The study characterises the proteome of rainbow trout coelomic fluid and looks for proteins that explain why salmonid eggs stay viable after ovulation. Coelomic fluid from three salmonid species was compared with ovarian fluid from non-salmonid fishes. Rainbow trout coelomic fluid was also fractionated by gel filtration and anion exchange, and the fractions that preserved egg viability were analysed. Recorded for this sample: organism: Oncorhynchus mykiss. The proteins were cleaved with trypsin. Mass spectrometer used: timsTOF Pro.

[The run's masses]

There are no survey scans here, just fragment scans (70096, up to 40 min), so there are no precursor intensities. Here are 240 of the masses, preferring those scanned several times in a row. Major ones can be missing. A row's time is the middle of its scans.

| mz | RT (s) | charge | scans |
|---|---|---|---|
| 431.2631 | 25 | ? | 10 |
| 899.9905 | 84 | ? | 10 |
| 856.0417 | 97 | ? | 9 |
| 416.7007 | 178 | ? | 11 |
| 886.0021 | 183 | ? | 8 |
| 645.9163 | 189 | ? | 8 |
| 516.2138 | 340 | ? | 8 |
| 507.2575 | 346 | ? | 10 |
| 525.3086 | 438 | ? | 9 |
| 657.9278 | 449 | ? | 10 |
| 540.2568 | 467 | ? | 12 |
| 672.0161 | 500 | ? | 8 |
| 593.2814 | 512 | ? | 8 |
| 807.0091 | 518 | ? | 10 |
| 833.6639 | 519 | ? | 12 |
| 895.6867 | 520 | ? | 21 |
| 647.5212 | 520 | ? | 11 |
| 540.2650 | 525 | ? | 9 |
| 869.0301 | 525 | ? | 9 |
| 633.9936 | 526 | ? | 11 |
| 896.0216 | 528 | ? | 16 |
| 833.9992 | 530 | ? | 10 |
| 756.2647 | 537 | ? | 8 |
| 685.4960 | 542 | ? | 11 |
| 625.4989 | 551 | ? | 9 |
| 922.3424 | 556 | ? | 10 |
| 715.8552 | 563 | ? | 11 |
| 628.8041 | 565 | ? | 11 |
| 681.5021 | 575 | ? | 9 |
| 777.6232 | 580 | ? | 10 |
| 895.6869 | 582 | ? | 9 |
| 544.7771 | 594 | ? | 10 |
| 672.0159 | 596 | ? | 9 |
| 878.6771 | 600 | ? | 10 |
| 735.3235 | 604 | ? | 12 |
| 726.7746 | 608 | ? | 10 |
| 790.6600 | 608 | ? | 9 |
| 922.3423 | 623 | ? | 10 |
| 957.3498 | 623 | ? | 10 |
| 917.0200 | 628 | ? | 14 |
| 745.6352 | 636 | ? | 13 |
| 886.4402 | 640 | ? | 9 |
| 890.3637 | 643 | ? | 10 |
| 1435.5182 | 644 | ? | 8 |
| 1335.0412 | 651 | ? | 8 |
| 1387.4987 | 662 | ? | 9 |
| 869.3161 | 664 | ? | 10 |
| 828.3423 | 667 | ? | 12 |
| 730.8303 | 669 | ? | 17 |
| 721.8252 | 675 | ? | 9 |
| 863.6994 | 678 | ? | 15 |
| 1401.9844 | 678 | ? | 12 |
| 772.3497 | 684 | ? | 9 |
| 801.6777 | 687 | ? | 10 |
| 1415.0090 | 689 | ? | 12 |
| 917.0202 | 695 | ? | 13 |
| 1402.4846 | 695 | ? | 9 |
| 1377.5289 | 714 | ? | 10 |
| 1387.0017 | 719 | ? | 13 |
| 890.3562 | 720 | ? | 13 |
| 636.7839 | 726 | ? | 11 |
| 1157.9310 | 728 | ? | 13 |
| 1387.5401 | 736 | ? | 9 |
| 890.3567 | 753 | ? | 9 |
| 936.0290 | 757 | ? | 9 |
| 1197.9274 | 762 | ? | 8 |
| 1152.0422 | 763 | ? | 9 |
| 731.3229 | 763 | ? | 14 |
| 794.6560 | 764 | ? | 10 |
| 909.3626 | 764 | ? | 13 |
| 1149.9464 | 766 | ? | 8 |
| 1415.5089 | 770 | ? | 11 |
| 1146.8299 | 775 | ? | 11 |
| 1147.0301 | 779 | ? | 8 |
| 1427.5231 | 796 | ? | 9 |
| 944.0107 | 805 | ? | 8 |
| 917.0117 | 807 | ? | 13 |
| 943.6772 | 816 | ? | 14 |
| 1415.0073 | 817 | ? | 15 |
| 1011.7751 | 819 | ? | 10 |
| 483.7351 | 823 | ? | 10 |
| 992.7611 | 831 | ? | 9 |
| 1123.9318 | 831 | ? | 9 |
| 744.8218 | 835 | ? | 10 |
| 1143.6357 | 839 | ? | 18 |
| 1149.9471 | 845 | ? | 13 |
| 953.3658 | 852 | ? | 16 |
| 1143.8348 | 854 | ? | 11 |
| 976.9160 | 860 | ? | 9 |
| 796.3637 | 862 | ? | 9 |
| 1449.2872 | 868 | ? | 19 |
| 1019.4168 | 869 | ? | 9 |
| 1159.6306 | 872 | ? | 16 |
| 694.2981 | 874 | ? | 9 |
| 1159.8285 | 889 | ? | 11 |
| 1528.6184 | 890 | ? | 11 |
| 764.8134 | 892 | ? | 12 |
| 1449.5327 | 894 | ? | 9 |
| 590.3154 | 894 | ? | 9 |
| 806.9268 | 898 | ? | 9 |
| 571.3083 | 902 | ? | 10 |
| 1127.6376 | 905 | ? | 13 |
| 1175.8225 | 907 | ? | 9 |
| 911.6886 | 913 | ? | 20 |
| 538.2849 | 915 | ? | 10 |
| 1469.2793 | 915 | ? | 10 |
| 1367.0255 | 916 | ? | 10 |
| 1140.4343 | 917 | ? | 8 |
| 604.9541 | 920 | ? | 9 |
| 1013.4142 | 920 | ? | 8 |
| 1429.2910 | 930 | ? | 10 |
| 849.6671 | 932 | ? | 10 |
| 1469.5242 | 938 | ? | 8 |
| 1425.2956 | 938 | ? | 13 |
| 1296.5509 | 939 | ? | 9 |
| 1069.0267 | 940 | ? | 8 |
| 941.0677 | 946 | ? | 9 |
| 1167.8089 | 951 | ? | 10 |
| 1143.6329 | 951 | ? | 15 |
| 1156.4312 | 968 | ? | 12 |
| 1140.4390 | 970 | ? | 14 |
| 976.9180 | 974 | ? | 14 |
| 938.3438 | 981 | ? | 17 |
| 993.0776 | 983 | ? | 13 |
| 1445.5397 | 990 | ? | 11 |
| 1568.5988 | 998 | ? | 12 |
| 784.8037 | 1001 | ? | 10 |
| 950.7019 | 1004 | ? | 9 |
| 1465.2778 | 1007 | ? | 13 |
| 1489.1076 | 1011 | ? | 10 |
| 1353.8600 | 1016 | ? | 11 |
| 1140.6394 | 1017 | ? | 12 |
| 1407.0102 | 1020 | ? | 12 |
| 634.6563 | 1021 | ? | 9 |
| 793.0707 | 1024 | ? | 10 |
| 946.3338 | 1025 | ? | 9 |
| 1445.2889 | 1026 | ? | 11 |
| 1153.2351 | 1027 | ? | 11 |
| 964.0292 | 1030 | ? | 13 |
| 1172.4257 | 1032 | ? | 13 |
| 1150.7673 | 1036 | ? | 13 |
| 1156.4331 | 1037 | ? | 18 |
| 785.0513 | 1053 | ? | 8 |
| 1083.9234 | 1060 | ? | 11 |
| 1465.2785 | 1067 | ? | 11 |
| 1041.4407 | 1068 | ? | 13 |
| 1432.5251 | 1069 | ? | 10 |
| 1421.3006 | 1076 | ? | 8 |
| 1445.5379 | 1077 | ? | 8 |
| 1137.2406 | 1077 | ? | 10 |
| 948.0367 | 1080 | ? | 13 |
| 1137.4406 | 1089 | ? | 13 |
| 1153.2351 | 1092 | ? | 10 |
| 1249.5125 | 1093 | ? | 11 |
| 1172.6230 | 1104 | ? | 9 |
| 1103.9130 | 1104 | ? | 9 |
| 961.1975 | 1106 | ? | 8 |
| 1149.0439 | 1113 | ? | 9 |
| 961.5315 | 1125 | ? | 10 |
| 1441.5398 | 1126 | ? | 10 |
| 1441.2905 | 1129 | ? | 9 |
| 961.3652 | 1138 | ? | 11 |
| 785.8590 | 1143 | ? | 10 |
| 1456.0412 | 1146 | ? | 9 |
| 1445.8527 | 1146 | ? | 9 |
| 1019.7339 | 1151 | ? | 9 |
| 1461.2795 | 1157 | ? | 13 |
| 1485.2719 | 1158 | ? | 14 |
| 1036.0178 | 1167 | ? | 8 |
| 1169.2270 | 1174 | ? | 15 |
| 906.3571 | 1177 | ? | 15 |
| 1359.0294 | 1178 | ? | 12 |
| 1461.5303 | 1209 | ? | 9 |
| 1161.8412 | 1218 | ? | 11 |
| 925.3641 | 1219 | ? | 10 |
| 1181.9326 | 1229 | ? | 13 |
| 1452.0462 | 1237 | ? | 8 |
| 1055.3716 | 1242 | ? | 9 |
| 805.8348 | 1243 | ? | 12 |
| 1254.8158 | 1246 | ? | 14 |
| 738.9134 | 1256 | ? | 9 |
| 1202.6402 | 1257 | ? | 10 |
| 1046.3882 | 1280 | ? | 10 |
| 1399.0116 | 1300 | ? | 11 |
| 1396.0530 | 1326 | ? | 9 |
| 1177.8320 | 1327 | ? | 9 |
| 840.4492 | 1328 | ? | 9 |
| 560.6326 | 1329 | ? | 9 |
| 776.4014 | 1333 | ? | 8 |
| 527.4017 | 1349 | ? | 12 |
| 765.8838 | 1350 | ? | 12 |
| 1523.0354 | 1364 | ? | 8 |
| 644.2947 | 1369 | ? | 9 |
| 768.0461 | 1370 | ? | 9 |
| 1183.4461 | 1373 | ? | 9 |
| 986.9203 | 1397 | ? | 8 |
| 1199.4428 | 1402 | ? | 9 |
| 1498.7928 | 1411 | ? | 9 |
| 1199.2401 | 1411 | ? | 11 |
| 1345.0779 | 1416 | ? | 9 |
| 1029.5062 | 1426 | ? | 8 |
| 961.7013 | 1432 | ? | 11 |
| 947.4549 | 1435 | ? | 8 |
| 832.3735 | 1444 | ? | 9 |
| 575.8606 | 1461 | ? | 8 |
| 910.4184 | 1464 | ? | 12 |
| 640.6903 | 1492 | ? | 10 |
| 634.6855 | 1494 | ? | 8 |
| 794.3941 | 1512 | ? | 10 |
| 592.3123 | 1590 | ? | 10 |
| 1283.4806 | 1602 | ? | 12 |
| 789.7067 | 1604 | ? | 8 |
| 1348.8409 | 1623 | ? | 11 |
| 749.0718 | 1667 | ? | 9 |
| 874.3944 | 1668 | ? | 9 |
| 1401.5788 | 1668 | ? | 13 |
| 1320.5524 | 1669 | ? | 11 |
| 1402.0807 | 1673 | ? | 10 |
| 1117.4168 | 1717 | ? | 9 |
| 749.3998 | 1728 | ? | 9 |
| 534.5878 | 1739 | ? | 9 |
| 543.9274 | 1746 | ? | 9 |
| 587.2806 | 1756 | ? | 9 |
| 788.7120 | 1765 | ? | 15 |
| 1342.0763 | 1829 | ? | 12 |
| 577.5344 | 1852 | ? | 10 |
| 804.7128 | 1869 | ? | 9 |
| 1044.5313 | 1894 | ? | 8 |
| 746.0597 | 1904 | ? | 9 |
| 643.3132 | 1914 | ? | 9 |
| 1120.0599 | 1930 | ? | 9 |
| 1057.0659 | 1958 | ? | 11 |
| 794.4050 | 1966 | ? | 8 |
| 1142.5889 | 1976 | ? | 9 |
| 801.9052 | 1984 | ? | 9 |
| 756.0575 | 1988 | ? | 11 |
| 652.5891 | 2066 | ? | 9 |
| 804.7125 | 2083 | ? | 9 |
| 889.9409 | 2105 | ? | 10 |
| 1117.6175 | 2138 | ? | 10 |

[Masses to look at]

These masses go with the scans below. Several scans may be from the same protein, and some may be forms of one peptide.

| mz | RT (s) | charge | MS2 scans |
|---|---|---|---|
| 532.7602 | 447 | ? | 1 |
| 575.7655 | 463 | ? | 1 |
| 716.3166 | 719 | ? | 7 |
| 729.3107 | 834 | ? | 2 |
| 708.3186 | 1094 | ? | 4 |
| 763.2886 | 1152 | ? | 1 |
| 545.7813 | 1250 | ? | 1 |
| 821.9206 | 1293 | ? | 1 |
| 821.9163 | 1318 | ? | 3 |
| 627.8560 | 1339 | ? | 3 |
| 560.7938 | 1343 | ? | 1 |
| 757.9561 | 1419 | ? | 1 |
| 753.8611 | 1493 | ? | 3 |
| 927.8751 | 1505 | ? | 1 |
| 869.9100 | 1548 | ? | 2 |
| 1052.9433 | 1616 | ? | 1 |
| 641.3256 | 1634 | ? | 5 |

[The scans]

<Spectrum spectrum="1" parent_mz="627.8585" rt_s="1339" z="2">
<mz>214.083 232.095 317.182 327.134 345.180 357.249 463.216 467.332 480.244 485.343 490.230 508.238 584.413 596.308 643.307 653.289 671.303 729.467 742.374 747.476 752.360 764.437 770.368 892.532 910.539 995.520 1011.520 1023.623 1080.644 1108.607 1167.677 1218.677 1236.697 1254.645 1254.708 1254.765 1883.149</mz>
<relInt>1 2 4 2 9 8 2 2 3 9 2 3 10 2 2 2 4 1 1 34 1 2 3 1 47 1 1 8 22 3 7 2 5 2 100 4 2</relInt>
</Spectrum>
Ion assignments: [(357.249, "y3+ +PLK"), (485.343, "y4+ +K"), (584.413, "y5+ +V"), (747.476, "y6+ +Y"), (910.539, "y7+ +Y"), (1023.623, "y8+ +L"), (1080.644, "y9+ +G"), (1167.677, "y10+ +S"), (232.095, "b3+ +SSG"), (345.180, "b4+ +L"), (508.238, "b5+ +Y"), (671.303, "b6+ +Y"), (770.368, "b7+ +V"), (995.520, "b9+ +KP"), (1108.607, "b10+ +L"), (467.332, "y4-H2O+"), (214.083, "b3-H2O+"), (490.230, "b5-H2O+"), (653.289, "b6-H2O+"), (752.360, "b7-H2O+"), (317.182, "a4+"), (480.244, "a5+"), (643.307, "a6+"), (742.374, "a7+"), (1254.708, "precursor+"), (327.134, "YY internal")]
Possible sequences: {"SSGLYYVKPLK": "very high"}
From: Fibrinogen gamma chain (LOC110534419, A0A060XUK2, Oncorhynchus mykiss)

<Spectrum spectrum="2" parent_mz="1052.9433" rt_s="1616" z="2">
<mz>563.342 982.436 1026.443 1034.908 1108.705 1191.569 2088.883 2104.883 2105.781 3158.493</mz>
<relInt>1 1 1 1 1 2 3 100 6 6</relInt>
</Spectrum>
Ion assignments: [(1191.569, "y10+"), (2104.883, "precursor+")]
Possible sequences: {"GC[+57.0215]QSSFC[+57.0215]SPDNSNTQIFR": "low"}
From: Cystatin domain-containing protein (GSONMT00011404001, A0A060WWY4, Oncorhynchus mykiss), if the peptide is right

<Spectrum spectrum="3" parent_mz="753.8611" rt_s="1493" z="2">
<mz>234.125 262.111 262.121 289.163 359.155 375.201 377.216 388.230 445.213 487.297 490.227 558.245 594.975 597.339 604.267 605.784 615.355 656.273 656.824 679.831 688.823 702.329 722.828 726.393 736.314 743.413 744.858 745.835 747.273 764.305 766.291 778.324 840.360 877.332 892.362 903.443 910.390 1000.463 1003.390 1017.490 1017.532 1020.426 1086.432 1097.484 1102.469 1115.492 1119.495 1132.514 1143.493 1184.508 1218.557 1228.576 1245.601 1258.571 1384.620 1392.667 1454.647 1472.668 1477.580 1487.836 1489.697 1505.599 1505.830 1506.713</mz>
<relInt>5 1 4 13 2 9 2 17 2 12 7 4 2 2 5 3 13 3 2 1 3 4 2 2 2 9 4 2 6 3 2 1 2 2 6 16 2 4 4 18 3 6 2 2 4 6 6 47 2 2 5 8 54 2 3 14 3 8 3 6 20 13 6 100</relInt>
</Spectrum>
Ion assignments: [(289.163, "y2+ +NR"), (388.230, "y3+ +V"), (487.297, "y4+ +V"), (615.355, "y5+ +Q"), (743.413, "y6+ +Q"), (903.443, "y7+ +C[+57.0215]"), (1017.490, "y8+ +N"), (1132.514, "y9+ +D"), (1245.601, "y10+ +L"), (1392.667, "y11+ +F"), (262.121, "b2+ +NF"), (375.201, "b3+ +L"), (490.227, "b4+ +D"), (604.267, "b5+ +N"), (764.305, "b6+ +C[+57.0215]"), (892.362, "b7+ +Q"), (1020.426, "b8+ +Q"), (1119.495, "b9+ +V"), (1218.557, "b10+ +V"), (726.393, "y6-NH3+"), (1000.463, "y8-NH3+"), (1115.492, "y9-NH3+"), (558.245, "y9-NH3++"), (1228.576, "y10-NH3+"), (747.273, "b6-NH3+"), (1003.390, "b8-NH3+"), (1102.469, "b9-NH3+"), (234.125, "a2+"), (744.858, "precursor-H2O++"), (1506.713, "precursor+")]
Possible sequences: {"NFLDNC[+57.0215]QQVVNR": "very high"}
From: a variant or close relative of Thrombospondin 4a (A0A8C7T9K2, Oncorhynchus mykiss)

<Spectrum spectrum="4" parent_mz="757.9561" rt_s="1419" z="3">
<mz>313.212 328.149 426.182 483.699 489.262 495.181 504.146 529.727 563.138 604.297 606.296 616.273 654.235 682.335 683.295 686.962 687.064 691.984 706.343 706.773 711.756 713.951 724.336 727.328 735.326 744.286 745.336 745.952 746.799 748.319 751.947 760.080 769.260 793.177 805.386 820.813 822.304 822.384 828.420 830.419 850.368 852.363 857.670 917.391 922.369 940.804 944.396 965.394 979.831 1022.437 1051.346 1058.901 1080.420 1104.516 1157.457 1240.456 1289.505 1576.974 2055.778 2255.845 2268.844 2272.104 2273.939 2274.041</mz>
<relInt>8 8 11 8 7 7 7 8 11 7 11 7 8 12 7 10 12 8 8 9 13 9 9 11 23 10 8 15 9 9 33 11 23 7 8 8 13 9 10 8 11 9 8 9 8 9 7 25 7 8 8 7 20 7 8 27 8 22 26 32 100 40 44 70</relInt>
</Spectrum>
Ion assignments: [(489.262, "y5+"), (604.297, "y6+ +D"), (735.326, "y7+ +M"), (850.368, "y8+ +D"), (965.394, "y9+ +D"), (1080.420, "y10+ +D"), (1240.456, "y11+ +C[+57.0215]"), (820.813, "y15++"), (2055.778, "y19+"), (745.336, "b7+"), (917.391, "b9+ +GD"), (654.235, "b12++ +DC[+57.0215]D"), (711.756, "b13++ +D"), (769.260, "b14++ +D"), (727.328, "b7-H2O+"), (751.947, "precursor-H2O+++")]
Possible sequences: {"DTDKDGLGDDC[+57.0215]DDDMDGDGLK": "very high"}
From: Thrombospondin 4a (A0A8C7T9K2, Oncorhynchus mykiss)

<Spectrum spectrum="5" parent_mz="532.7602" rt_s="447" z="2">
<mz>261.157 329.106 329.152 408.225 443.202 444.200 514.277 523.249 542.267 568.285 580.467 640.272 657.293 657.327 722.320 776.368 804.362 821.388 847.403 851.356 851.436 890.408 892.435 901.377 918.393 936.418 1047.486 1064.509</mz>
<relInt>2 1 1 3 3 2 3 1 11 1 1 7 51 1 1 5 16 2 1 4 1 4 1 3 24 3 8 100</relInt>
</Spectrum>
Ion assignments: [(261.157, "y2+ +NK"), (408.225, "y3+ +F"), (523.249, "y4+ +D"), (329.152, "b3+ +RDG"), (443.202, "b4+ +N"), (542.267, "b5+ +V"), (657.293, "b6+ +D"), (804.362, "b7+ +F"), (918.393, "b8+ +N"), (776.368, "y7-NH3+"), (890.408, "y8-H2O+"), (640.272, "b6-NH3+"), (901.377, "b8-NH3+"), (1064.509, "precursor+")]
Possible sequences: {"RDGNVDFNK": "very high"}
From: Fibrinogen gamma chain (LOC110534419, A0A060XUK2, Oncorhynchus mykiss)

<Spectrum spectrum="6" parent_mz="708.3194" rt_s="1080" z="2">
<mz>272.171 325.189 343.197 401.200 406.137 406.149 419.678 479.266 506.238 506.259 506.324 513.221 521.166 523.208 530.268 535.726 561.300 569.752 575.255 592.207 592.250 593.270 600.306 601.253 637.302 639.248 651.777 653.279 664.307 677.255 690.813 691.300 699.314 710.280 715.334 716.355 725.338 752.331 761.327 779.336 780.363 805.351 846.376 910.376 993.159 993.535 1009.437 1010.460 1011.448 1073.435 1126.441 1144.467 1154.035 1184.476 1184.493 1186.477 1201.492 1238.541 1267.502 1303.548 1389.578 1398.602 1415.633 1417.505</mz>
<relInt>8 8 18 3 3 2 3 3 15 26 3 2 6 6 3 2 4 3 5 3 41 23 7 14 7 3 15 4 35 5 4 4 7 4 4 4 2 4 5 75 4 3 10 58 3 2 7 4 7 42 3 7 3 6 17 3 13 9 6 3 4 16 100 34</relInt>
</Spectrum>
Ion assignments: [(272.171, "y2+ +PR"), (506.238, "y4+ +SM[+15.9949]"), (593.270, "y5+ +S"), (664.307, "y6+ +A"), (779.336, "y7+ +D"), (910.376, "y8+ +M"), (1073.435, "y9+ +Y"), (1201.492, "y10+ +Q"), (601.253, "y10++"), (651.777, "y11++ +T"), (343.197, "b3+ +LTQ"), (506.259, "b4+ +Y"), (637.302, "b5+ +M"), (752.331, "b6+ +D"), (1144.467, "b10+"), (575.255, "y5-H2O+"), (600.306, "y6-CH4SO+"), (715.334, "y7-CH4SO+"), (761.327, "y7-H2O+"), (846.376, "y8-CH4SO+"), (1009.437, "y9-CH4SO+"), (1184.476, "y10-NH3+"), (592.250, "y10-H2O++"), (1238.541, "y11-CH4SO+"), (325.189, "b3-H2O+"), (805.351, "b7-H2O+"), (1126.441, "b10-H2O+"), (699.314, "precursor-H2O++"), (1415.633, "precursor+")]
Possible sequences: {"LTQYMDASSM[+15.9949]PR": "very high"}
From: calcium/calmodulin-dependent protein kinase (A0A8C7VT70, Oncorhynchus mykiss)

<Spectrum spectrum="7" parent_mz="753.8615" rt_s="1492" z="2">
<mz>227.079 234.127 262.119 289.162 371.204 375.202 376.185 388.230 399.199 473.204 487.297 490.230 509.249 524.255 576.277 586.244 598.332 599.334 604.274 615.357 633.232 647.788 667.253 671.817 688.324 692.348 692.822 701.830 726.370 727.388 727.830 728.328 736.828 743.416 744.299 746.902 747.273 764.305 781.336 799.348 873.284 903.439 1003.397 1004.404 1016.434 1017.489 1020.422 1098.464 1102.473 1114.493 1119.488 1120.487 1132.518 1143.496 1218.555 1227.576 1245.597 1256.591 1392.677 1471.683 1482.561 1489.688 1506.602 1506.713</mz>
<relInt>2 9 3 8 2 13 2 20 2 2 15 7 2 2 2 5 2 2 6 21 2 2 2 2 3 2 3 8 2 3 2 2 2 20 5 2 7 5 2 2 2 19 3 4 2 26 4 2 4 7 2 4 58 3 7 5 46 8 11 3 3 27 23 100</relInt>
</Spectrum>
The same precursor as scan 3 and at about the same time. The peaks in common include that scan's y4+, y5+, y6+, y7+, y8+, y9+, y10+ and y11+.
Ion assignments: [(289.162, "y2+ +NR"), (388.230, "y3+ +V"), (487.297, "y4+ +V"), (615.357, "y5+ +Q"), (743.416, "y6+ +Q"), (903.439, "y7+ +C[+57.0215]"), (1017.489, "y8+ +N"), (509.249, "y8++"), (1132.518, "y9+ +D"), (1245.597, "y10+ +L"), (1392.677, "y11+ +F"), (262.119, "b2+ +NF"), (375.202, "b3+ +L"), (490.230, "b4+ +D"), (604.274, "b5+ +N"), (764.305, "b6+ +C[+57.0215]"), (1020.422, "b8+ +QQ"), (1119.488, "b9+ +V"), (1218.555, "b10+ +V"), (371.204, "y3-NH3+"), (598.332, "y5-NH3+"), (1227.576, "y10-H2O+"), (688.324, "y11-NH3++"), (473.204, "b4-NH3+"), (747.273, "b6-NH3+"), (1003.397, "b8-NH3+"), (1102.473, "b9-NH3+"), (234.127, "a2+"), (576.277, "a5+"), (1506.713, "precursor+"), (376.185, "FLD internal"), (1004.404, "b8-NH3+ 13C")]
Possible sequences: {"NFLDNC[+57.0215]QQVVNR": "very high"}
From: a variant or close relative of Thrombospondin 4a (A0A8C7T9K2, Oncorhynchus mykiss)

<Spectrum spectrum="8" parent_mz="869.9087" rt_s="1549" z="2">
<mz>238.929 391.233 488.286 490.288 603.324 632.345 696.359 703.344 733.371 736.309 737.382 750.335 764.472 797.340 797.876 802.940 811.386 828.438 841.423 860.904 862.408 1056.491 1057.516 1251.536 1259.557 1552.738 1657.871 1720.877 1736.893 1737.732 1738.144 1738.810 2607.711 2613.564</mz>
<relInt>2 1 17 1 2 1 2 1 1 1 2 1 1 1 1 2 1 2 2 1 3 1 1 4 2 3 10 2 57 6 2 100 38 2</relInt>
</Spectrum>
Ion assignments: [(391.233, "y3+ +PFK"), (488.286, "y4+ +P"), (603.324, "y5+ +D"), (841.423, "y7+ +HT"), (1056.491, "y9+ +QS"), (703.344, "y12++ +YSV"), (1552.738, "y13+ +F"), (1251.536, "b11+"), (860.904, "precursor-H2O++"), (1738.810, "precursor+")]
Possible sequences: {"GEFYSVQSHTDPPFK": "high"}
From: Bactericidal permeability-increasing protein (LOC110492346, A0A8C7U4H1, Oncorhynchus mykiss)

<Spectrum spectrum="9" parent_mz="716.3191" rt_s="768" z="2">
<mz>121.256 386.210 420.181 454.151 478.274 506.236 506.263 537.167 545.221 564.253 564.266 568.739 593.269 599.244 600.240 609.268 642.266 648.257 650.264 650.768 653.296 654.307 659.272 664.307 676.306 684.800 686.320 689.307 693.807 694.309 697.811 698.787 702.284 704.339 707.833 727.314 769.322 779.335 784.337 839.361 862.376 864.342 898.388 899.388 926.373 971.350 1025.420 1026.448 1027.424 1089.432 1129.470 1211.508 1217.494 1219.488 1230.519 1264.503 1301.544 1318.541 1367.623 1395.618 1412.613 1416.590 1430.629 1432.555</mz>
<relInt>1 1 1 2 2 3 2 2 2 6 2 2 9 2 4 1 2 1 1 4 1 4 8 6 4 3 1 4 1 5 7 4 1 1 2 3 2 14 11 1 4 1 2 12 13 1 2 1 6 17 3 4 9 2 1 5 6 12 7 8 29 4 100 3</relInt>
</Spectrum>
Relative to scan 6, this peptide measures about 16.00 Da heavier. Shared peaks include scan 6's b4+, y4+, y5+, y6+ and y7+. Moved by the same mass: scan 6's b5+ to 653.296, y8+ to 926.373, y9+ to 1089.432, y10+ to 1217.494.
Ion assignments: [(506.236, "y4+"), (593.269, "y5+ +S"), (664.307, "y6+ +A"), (779.335, "y7+ +D"), (926.373, "y8+ +M[+15.9949]"), (1089.432, "y9+ +Y"), (545.221, "y9++"), (1217.494, "y10+ +Q"), (1318.541, "y11+ +T"), (506.263, "b4+"), (653.296, "b5+ +M[+15.9949]"), (839.361, "b7+ +DA"), (862.376, "y8-CH4SO+"), (600.240, "y10-H2O++"), (650.768, "y11-H2O++")]
Possible sequences: {"LTQYM[+15.9949]DASSM[+15.9949]PR": "very high"}
From: calcium/calmodulin-dependent protein kinase (A0A8C7VT70, Oncorhynchus mykiss)
Likely interfering peptide: ISTTENGYTC[+57.0215]QR/2 at m/z 715.32, with y4+ 564.253, y5+ 727.314, y6+ 784.337, y7+ 898.388, y8+ 1027.424

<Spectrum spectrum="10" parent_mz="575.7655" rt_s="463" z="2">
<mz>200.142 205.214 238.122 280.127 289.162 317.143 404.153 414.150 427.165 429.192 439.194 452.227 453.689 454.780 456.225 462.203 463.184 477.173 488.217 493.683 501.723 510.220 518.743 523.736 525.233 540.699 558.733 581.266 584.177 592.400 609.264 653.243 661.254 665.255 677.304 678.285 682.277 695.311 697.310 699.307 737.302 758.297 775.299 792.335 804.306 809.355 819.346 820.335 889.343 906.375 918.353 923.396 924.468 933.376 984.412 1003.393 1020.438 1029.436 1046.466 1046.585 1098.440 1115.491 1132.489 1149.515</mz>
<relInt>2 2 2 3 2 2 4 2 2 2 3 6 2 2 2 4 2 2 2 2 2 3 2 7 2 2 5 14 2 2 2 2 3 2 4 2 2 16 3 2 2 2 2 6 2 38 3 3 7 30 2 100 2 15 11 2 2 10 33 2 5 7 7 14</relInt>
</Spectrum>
Ion assignments: [(289.162, "y2+ +NR"), (452.227, "y3+ +Y"), (581.266, "y4+ +E"), (695.311, "y5+ +N"), (809.355, "y6+ +N"), (923.396, "y7+ +N"), (462.203, "y7++"), (518.743, "y8++ +I"), (456.225, "b4+"), (699.307, "b6+ +NE"), (677.304, "y5-H2O+"), (678.285, "y5-NH3+"), (792.335, "y6-NH3+"), (906.375, "y7-NH3+"), (453.689, "y7-NH3++"), (439.194, "b4-NH3+"), (682.277, "b6-NH3+"), (200.142, "a2+")]
Possible sequences: {"NINNNEYNR": "very high"}
From: Complement component C9 (c9, P06682, Oncorhynchus mykiss)

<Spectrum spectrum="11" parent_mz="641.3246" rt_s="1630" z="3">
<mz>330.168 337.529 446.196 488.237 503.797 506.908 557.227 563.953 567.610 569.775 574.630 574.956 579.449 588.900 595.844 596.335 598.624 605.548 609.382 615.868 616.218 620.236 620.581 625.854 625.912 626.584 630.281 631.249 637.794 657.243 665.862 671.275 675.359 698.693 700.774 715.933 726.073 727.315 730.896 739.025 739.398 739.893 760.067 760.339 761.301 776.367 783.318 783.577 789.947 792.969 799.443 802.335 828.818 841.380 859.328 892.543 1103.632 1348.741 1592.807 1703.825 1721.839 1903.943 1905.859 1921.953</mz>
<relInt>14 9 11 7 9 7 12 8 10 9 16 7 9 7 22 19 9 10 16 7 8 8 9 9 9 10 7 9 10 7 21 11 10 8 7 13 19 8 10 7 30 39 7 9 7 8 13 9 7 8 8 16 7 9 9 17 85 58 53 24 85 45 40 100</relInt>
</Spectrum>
Ion assignments: [(609.382, "y5+"), (892.543, "y8+ +PSV"), (503.797, "y9++ +N"), (1103.632, "y10+ +P"), (595.844, "y11++ +S"), (1348.741, "y13+ +GT"), (739.398, "y14++ +E"), (1592.807, "y15+ +D"), (1721.839, "y16+ +E"), (330.168, "b3+ +SLE"), (631.249, "b6+ +DEG"), (665.862, "y13-H2O++"), (730.896, "y14-NH3++"), (1703.825, "y16-H2O+"), (739.893, "y14++ 13C")]
Possible sequences: {"SLEDEGTSPNPSVHLALR": "very high"}
From: Transcobalamin-like C-terminal domain-containing protein (LOC101268953, A0A8C7QGX4, Oncorhynchus mykiss)

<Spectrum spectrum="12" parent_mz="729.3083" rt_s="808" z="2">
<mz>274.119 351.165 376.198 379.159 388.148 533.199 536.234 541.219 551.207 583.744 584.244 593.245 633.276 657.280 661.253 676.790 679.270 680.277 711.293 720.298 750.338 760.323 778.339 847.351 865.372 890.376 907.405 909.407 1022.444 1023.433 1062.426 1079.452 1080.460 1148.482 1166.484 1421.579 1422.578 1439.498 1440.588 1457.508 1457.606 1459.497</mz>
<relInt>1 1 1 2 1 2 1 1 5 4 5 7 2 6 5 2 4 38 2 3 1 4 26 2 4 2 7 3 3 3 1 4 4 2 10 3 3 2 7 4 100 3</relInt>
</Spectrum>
Ion assignments: [(376.198, "y4+"), (536.234, "y5+ +C[+57.0215]"), (593.245, "y6+ +G"), (680.277, "y7+ +S"), (907.405, "y9+ +QV"), (1022.444, "y10+ +D"), (1079.452, "y11+ +G"), (1166.484, "y12+ +S"), (583.744, "y12++"), (657.280, "y13++ +F"), (379.159, "b4+"), (551.207, "b6+ +GD"), (679.270, "b7+ +Q"), (778.339, "b8+ +V"), (865.372, "b9+ +S"), (890.376, "y9-NH3+"), (1062.426, "y11-NH3+"), (1148.482, "y12-H2O+"), (676.790, "y14-H2O++"), (274.119, "b3-H2O+"), (533.199, "b6-H2O+"), (661.253, "b7-H2O+"), (760.323, "b8-H2O+"), (847.351, "b9-H2O+"), (351.165, "a4+"), (750.338, "a8+"), (720.298, "precursor-H2O++"), (1457.606, "precursor+"), (388.148, "SGDQ internal"), (584.244, "y12++ 13C"), (1080.460, "y11+ 13C")]
Possible sequences: {"SGFSGDQVSGC[+57.0215]SGGR": "very high"}
From: Thrombospondin 4a (A0A8C7T9K2, Oncorhynchus mykiss)

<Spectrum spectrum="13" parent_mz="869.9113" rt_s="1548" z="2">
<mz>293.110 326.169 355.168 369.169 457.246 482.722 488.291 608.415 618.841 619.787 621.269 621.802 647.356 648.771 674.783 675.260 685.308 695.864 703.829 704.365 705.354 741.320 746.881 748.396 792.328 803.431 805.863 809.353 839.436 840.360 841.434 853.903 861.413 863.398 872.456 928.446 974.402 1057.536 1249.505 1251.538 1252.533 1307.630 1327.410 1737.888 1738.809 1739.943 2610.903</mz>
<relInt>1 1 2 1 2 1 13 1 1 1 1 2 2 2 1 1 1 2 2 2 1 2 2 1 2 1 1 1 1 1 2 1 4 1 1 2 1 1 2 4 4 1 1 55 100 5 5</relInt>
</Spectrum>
The same precursor as scan 8 and at about the same time. The peaks in common include that scan's b11+, y4+ and y7+.
Ion assignments: [(488.291, "y4+"), (704.365, "y6+ +TD"), (841.434, "y7+ +H"), (928.446, "y8+ +S"), (621.802, "y11++ +SVQ"), (1251.538, "b11+"), (674.783, "b12++ +P"), (1738.809, "precursor+"), (1252.533, "b11+ 13C")]
Possible sequences: {"GEFYSVQSHTDPPFK": "high"}
From: Bactericidal permeability-increasing protein (LOC110492346, A0A8C7U4H1, Oncorhynchus mykiss)

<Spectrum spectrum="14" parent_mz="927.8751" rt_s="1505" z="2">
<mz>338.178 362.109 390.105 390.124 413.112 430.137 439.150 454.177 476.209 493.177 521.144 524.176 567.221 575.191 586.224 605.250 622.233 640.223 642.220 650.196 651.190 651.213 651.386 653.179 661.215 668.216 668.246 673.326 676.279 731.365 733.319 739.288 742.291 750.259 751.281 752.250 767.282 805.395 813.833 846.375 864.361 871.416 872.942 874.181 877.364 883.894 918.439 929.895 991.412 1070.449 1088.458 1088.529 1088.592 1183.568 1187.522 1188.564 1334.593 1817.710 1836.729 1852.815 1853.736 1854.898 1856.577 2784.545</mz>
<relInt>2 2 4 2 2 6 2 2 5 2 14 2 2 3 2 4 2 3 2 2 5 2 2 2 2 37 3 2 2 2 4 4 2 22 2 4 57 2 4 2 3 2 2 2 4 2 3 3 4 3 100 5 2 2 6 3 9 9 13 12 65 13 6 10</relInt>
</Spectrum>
Ion assignments: [(476.209, "y4+"), (605.250, "y5+ +E"), (733.319, "y6+ +Q"), (877.364, "y8+ +SG"), (991.412, "y9+ +N"), (1088.458, "y10+ +P"), (1187.522, "y11+ +V"), (1334.593, "y12+ +F"), (390.105, "b3+ +DNC[+57.0215]"), (521.144, "b4+ +M"), (668.216, "b5+ +F"), (767.282, "b6+ +V"), (1070.449, "y10-H2O+"), (650.196, "b5-H2O+"), (651.190, "b5-NH3+"), (750.259, "b6-NH3+"), (362.109, "a3+"), (640.223, "a5+"), (739.288, "a6+")]
Possible sequences: {"DNC[+57.0215]MFVPNSGQEDADR": "very high"}
From: Thrombospondin 4a (A0A8C7T9K2, Oncorhynchus mykiss)

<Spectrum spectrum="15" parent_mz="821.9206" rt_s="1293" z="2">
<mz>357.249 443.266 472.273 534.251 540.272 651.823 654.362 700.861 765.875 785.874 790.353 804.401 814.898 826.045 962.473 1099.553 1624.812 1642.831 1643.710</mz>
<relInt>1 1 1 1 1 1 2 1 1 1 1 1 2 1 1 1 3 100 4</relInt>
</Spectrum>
Ion assignments: [(534.251, "y5+"), (962.473, "y9+"), (1099.553, "y10+ +H"), (700.861, "y13++ +VTT"), (1642.831, "precursor+")]
Possible sequences: {"LEVTTHDITVSQDGK": "high"}
From: Inter-alpha-trypsin inhibitor heavy chain H3 (ITIH3, A0A674DM12, Salmo trutta)

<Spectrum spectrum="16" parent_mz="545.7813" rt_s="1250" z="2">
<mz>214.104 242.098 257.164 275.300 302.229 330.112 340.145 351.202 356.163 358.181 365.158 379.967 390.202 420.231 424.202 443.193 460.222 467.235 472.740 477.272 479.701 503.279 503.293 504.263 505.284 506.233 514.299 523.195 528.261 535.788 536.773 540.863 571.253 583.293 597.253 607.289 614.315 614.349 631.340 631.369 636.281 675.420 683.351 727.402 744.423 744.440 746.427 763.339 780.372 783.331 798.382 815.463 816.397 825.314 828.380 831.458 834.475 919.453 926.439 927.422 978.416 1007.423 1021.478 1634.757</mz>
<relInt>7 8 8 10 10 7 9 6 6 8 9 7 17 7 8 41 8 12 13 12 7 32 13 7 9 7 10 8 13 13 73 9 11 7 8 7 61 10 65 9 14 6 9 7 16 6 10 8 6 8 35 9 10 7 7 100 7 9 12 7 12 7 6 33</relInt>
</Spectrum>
Ion assignments: [(390.202, "y3+ +DQK"), (503.279, "y4+ +L"), (631.340, "y5+ +Q"), (744.423, "y6+ +I"), (831.458, "y7+ +S"), (460.222, "b4+"), (816.397, "b7+ +QLD"), (614.315, "y5-NH3+"), (727.402, "y6-NH3+"), (472.740, "y8-H2O++"), (242.098, "b2-H2O+"), (330.112, "b3-NH3+"), (443.193, "b4-NH3+"), (571.253, "b5-NH3+"), (683.351, "b6-H2O+"), (798.382, "b7-H2O+"), (926.439, "b8-H2O+"), (927.422, "b8-NH3+"), (536.773, "precursor-H2O++")]
Possible sequences: {"QMSIQLDQK": "very high"}
From: Fibrinogen gamma chain (LOC110534419, A0A060XUK2, Oncorhynchus mykiss)

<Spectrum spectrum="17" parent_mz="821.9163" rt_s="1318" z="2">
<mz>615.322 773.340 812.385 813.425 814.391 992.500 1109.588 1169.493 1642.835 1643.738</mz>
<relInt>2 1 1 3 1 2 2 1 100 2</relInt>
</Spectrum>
Ion assignments: [(1109.588, "b10+"), (615.322, "y6-H2O+"), (992.500, "b9-H2O+"), (1642.835, "precursor+")]
Possible sequences: {"LEVTTHDITVSQDGK": "low"}
From: Inter-alpha-trypsin inhibitor heavy chain H3 (ITIH3, A0A674DM12, Salmo trutta), if the peptide is right

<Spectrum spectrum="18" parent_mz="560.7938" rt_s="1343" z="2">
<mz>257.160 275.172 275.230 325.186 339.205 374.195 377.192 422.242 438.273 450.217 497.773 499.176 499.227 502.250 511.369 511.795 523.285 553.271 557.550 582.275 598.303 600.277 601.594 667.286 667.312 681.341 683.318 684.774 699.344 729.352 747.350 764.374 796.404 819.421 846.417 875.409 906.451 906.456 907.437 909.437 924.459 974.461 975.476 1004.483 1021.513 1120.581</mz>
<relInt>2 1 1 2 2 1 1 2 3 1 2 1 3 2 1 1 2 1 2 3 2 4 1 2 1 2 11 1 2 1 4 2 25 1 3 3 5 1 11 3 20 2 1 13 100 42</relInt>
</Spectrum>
Ion assignments: [(275.172, "y2+ +QK"), (422.242, "y3+ +F"), (523.285, "y4+ +T"), (683.318, "y5+ +C[+57.0215]"), (796.404, "y6+ +I"), (924.459, "y7+ +Q"), (1021.513, "y8+ +P"), (325.186, "b3+ +VPQ"), (438.273, "b4+ +I"), (598.303, "b5+ +C[+57.0215]"), (699.344, "b6+ +T"), (846.417, "b7+ +F"), (974.461, "b8+ +Q"), (257.160, "y2-H2O+"), (906.451, "y7-H2O+"), (907.437, "y7-NH3+"), (1004.483, "y8-NH3+"), (502.250, "y8-H2O++"), (681.341, "b6-H2O+"), (1120.581, "precursor+"), (339.205, "PQI internal"), (600.277, "PQIC[+57.0215]T internal"), (747.350, "PQIC[+57.0215]TF internal")]
Possible sequences: {"VPQIC[+57.0215]TFQK": "very high"}
From: Tissue factor pathway inhibitor 2 (LOC100305210, A0A8C7PBF7, Oncorhynchus mykiss)

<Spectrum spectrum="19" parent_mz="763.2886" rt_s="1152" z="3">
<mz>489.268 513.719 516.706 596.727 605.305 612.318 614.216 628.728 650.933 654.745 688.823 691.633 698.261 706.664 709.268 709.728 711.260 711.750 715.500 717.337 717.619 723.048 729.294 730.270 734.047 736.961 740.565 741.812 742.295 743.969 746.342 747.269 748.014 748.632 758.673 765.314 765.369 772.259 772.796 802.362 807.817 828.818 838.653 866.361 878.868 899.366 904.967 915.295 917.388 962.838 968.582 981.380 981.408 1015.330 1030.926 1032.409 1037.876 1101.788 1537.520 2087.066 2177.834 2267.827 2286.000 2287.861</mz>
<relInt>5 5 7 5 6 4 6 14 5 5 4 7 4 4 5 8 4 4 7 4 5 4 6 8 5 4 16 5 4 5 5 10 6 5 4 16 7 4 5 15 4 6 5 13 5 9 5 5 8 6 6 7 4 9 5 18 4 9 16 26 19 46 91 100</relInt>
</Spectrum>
Compared with scan 4, the neutral mass is about 16.00 Da heavier. Recurring here: scan 4's b9+, b13++ and y5+. Shifted by that mass, divided by the ion's charge: that scan's y8+ to 866.361, y9+ to 981.380, y15++ to 828.818.
Ion assignments: [(489.268, "y5+"), (866.361, "y8+ +DM[+15.9949]D"), (981.380, "y9+ +D"), (628.728, "y11++ +C[+57.0215]D"), (772.259, "y14++ +GDD"), (828.818, "y15++ +L"), (802.362, "b8+"), (917.388, "b9+ +D"), (1032.409, "b10+ +D"), (516.706, "b10++"), (596.727, "b11++ +C[+57.0215]"), (711.750, "b13++ +DD"), (1537.520, "b14+ +D"), (899.366, "b9-H2O+"), (2287.861, "precursor+")]
Possible sequences: {"DTDKDGLGDDC[+57.0215]DDDM[+15.9949]DGDGLK": "very high"}
From: Thrombospondin 4a (A0A8C7T9K2, Oncorhynchus mykiss)

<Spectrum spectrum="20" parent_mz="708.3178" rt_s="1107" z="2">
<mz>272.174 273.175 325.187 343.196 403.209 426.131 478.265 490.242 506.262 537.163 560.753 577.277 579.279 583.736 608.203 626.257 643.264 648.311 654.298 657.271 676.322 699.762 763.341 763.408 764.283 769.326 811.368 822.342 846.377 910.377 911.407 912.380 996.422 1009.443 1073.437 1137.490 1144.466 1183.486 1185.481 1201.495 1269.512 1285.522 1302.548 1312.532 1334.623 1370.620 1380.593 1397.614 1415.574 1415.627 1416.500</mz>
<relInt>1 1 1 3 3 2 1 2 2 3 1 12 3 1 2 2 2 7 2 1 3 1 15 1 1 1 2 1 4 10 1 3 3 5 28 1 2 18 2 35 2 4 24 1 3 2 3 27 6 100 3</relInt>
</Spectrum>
The same precursor as scan 6 and at about the same time. A modification may sit on another residue here, which would move the fragments between the two sites. The peaks in common include that scan's b3+, b4+, b10+, y2+, y8+, y9+ and y10+.
Ion assignments: [(272.174, "y2+ +PR"), (403.209, "y3+ +M"), (490.242, "y4+ +S"), (577.277, "y5+ +S"), (648.311, "y6+ +A"), (763.341, "y7+ +D"), (910.377, "y8+ +M[+15.9949]"), (1073.437, "y9+ +Y"), (1201.495, "y10+ +Q"), (1302.548, "y11+ +T"), (343.196, "b3+ +LTQ"), (506.262, "b4+ +Y"), (1144.466, "b10+"), (846.377, "y8-CH4SO+"), (1009.443, "y9-CH4SO+"), (1183.486, "y10-H2O+"), (1285.522, "y11-NH3+"), (643.264, "y11-NH3++"), (325.187, "b3-H2O+"), (822.342, "b7-NH3+"), (478.265, "a4+"), (676.322, "precursor-CH4SO++"), (1415.627, "precursor+"), (426.131, "YM[+15.9949]D internal")]
Possible sequences: {"LTQYM[+15.9949]DASSMPR": "very high"}
From: calcium/calmodulin-dependent protein kinase (A0A8C7VT70, Oncorhynchus mykiss)

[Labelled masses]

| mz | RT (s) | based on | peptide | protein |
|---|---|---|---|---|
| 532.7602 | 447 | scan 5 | RDGNVDFNK | Fibrinogen gamma chain (A0A060XUK2) |
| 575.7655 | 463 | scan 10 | NINNNEYNR | c9 |
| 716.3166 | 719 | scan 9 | LTQYM[+15.9949]DASSM[+15.9949]PR | calcium/calmodulin-dependent protein kinase (A0A8C7VT70) |
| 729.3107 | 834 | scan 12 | SGFSGDQVSGC[+57.0215]SGGR | Thrombospondin 4a (A0A8C7T9K2) |
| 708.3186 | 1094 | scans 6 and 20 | LTQYMDASSM[+15.9949]PR | calcium/calmodulin-dependent protein kinase (A0A8C7VT70) |
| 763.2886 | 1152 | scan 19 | DTDKDGLGDDC[+57.0215]DDDM[+15.9949]DGDGLK | Thrombospondin 4a (A0A8C7T9K2) |
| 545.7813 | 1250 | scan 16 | QMSIQLDQK | Fibrinogen gamma chain (A0A060XUK2) |
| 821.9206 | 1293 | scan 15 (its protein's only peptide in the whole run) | LEVTTHDITVSQDGK | ITIH3 (rests on one peptide) |
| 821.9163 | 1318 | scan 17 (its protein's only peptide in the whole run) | LEVTTHDITVSQDGK (uncertain) | ITIH3, if the peptide is right (rests on one peptide) |
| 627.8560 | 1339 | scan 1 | SSGLYYVKPLK | Fibrinogen gamma chain (A0A060XUK2) |
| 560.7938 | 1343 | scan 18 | VPQIC[+57.0215]TFQK | Tissue factor pathway inhibitor 2 (A0A8C7PBF7) |
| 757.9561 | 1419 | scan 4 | DTDKDGLGDDC[+57.0215]DDDMDGDGLK | Thrombospondin 4a (A0A8C7T9K2) |
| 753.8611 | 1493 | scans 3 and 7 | NFLDNC[+57.0215]QQVVNR | a variant or close relative of Thrombospondin 4a (A0A8C7T9K2) |
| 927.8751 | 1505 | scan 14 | DNC[+57.0215]MFVPNSGQEDADR | Thrombospondin 4a (A0A8C7T9K2) |
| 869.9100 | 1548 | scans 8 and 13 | GEFYSVQSHTDPPFK | Bactericidal permeability-increasing protein (A0A8C7U4H1) |
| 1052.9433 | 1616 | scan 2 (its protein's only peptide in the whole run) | GC[+57.0215]QSSFC[+57.0215]SPDNSNTQIFR (uncertain) | Cystatin domain-containing protein (A0A060WWY4), if the peptide is right (rests on one peptide) |
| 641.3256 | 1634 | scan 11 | SLEDEGTSPNPSVHLALR | Transcobalamin-like C-terminal domain-containing protein (A0A8C7QGX4) |

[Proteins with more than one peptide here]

- Scans 1, 5 and 16: 3 peptides of Fibrinogen gamma chain (LOC110534419, A0A060XUK2, Oncorhynchus mykiss). These scans cover residues 145-153, 182-192 and 217-225 of its 432 residues.
- Scans 3, 4, 7, 12, 14 and 19: 4 peptides of Thrombospondin 4a (A0A8C7T9K2, Oncorhynchus mykiss) or of its close relatives.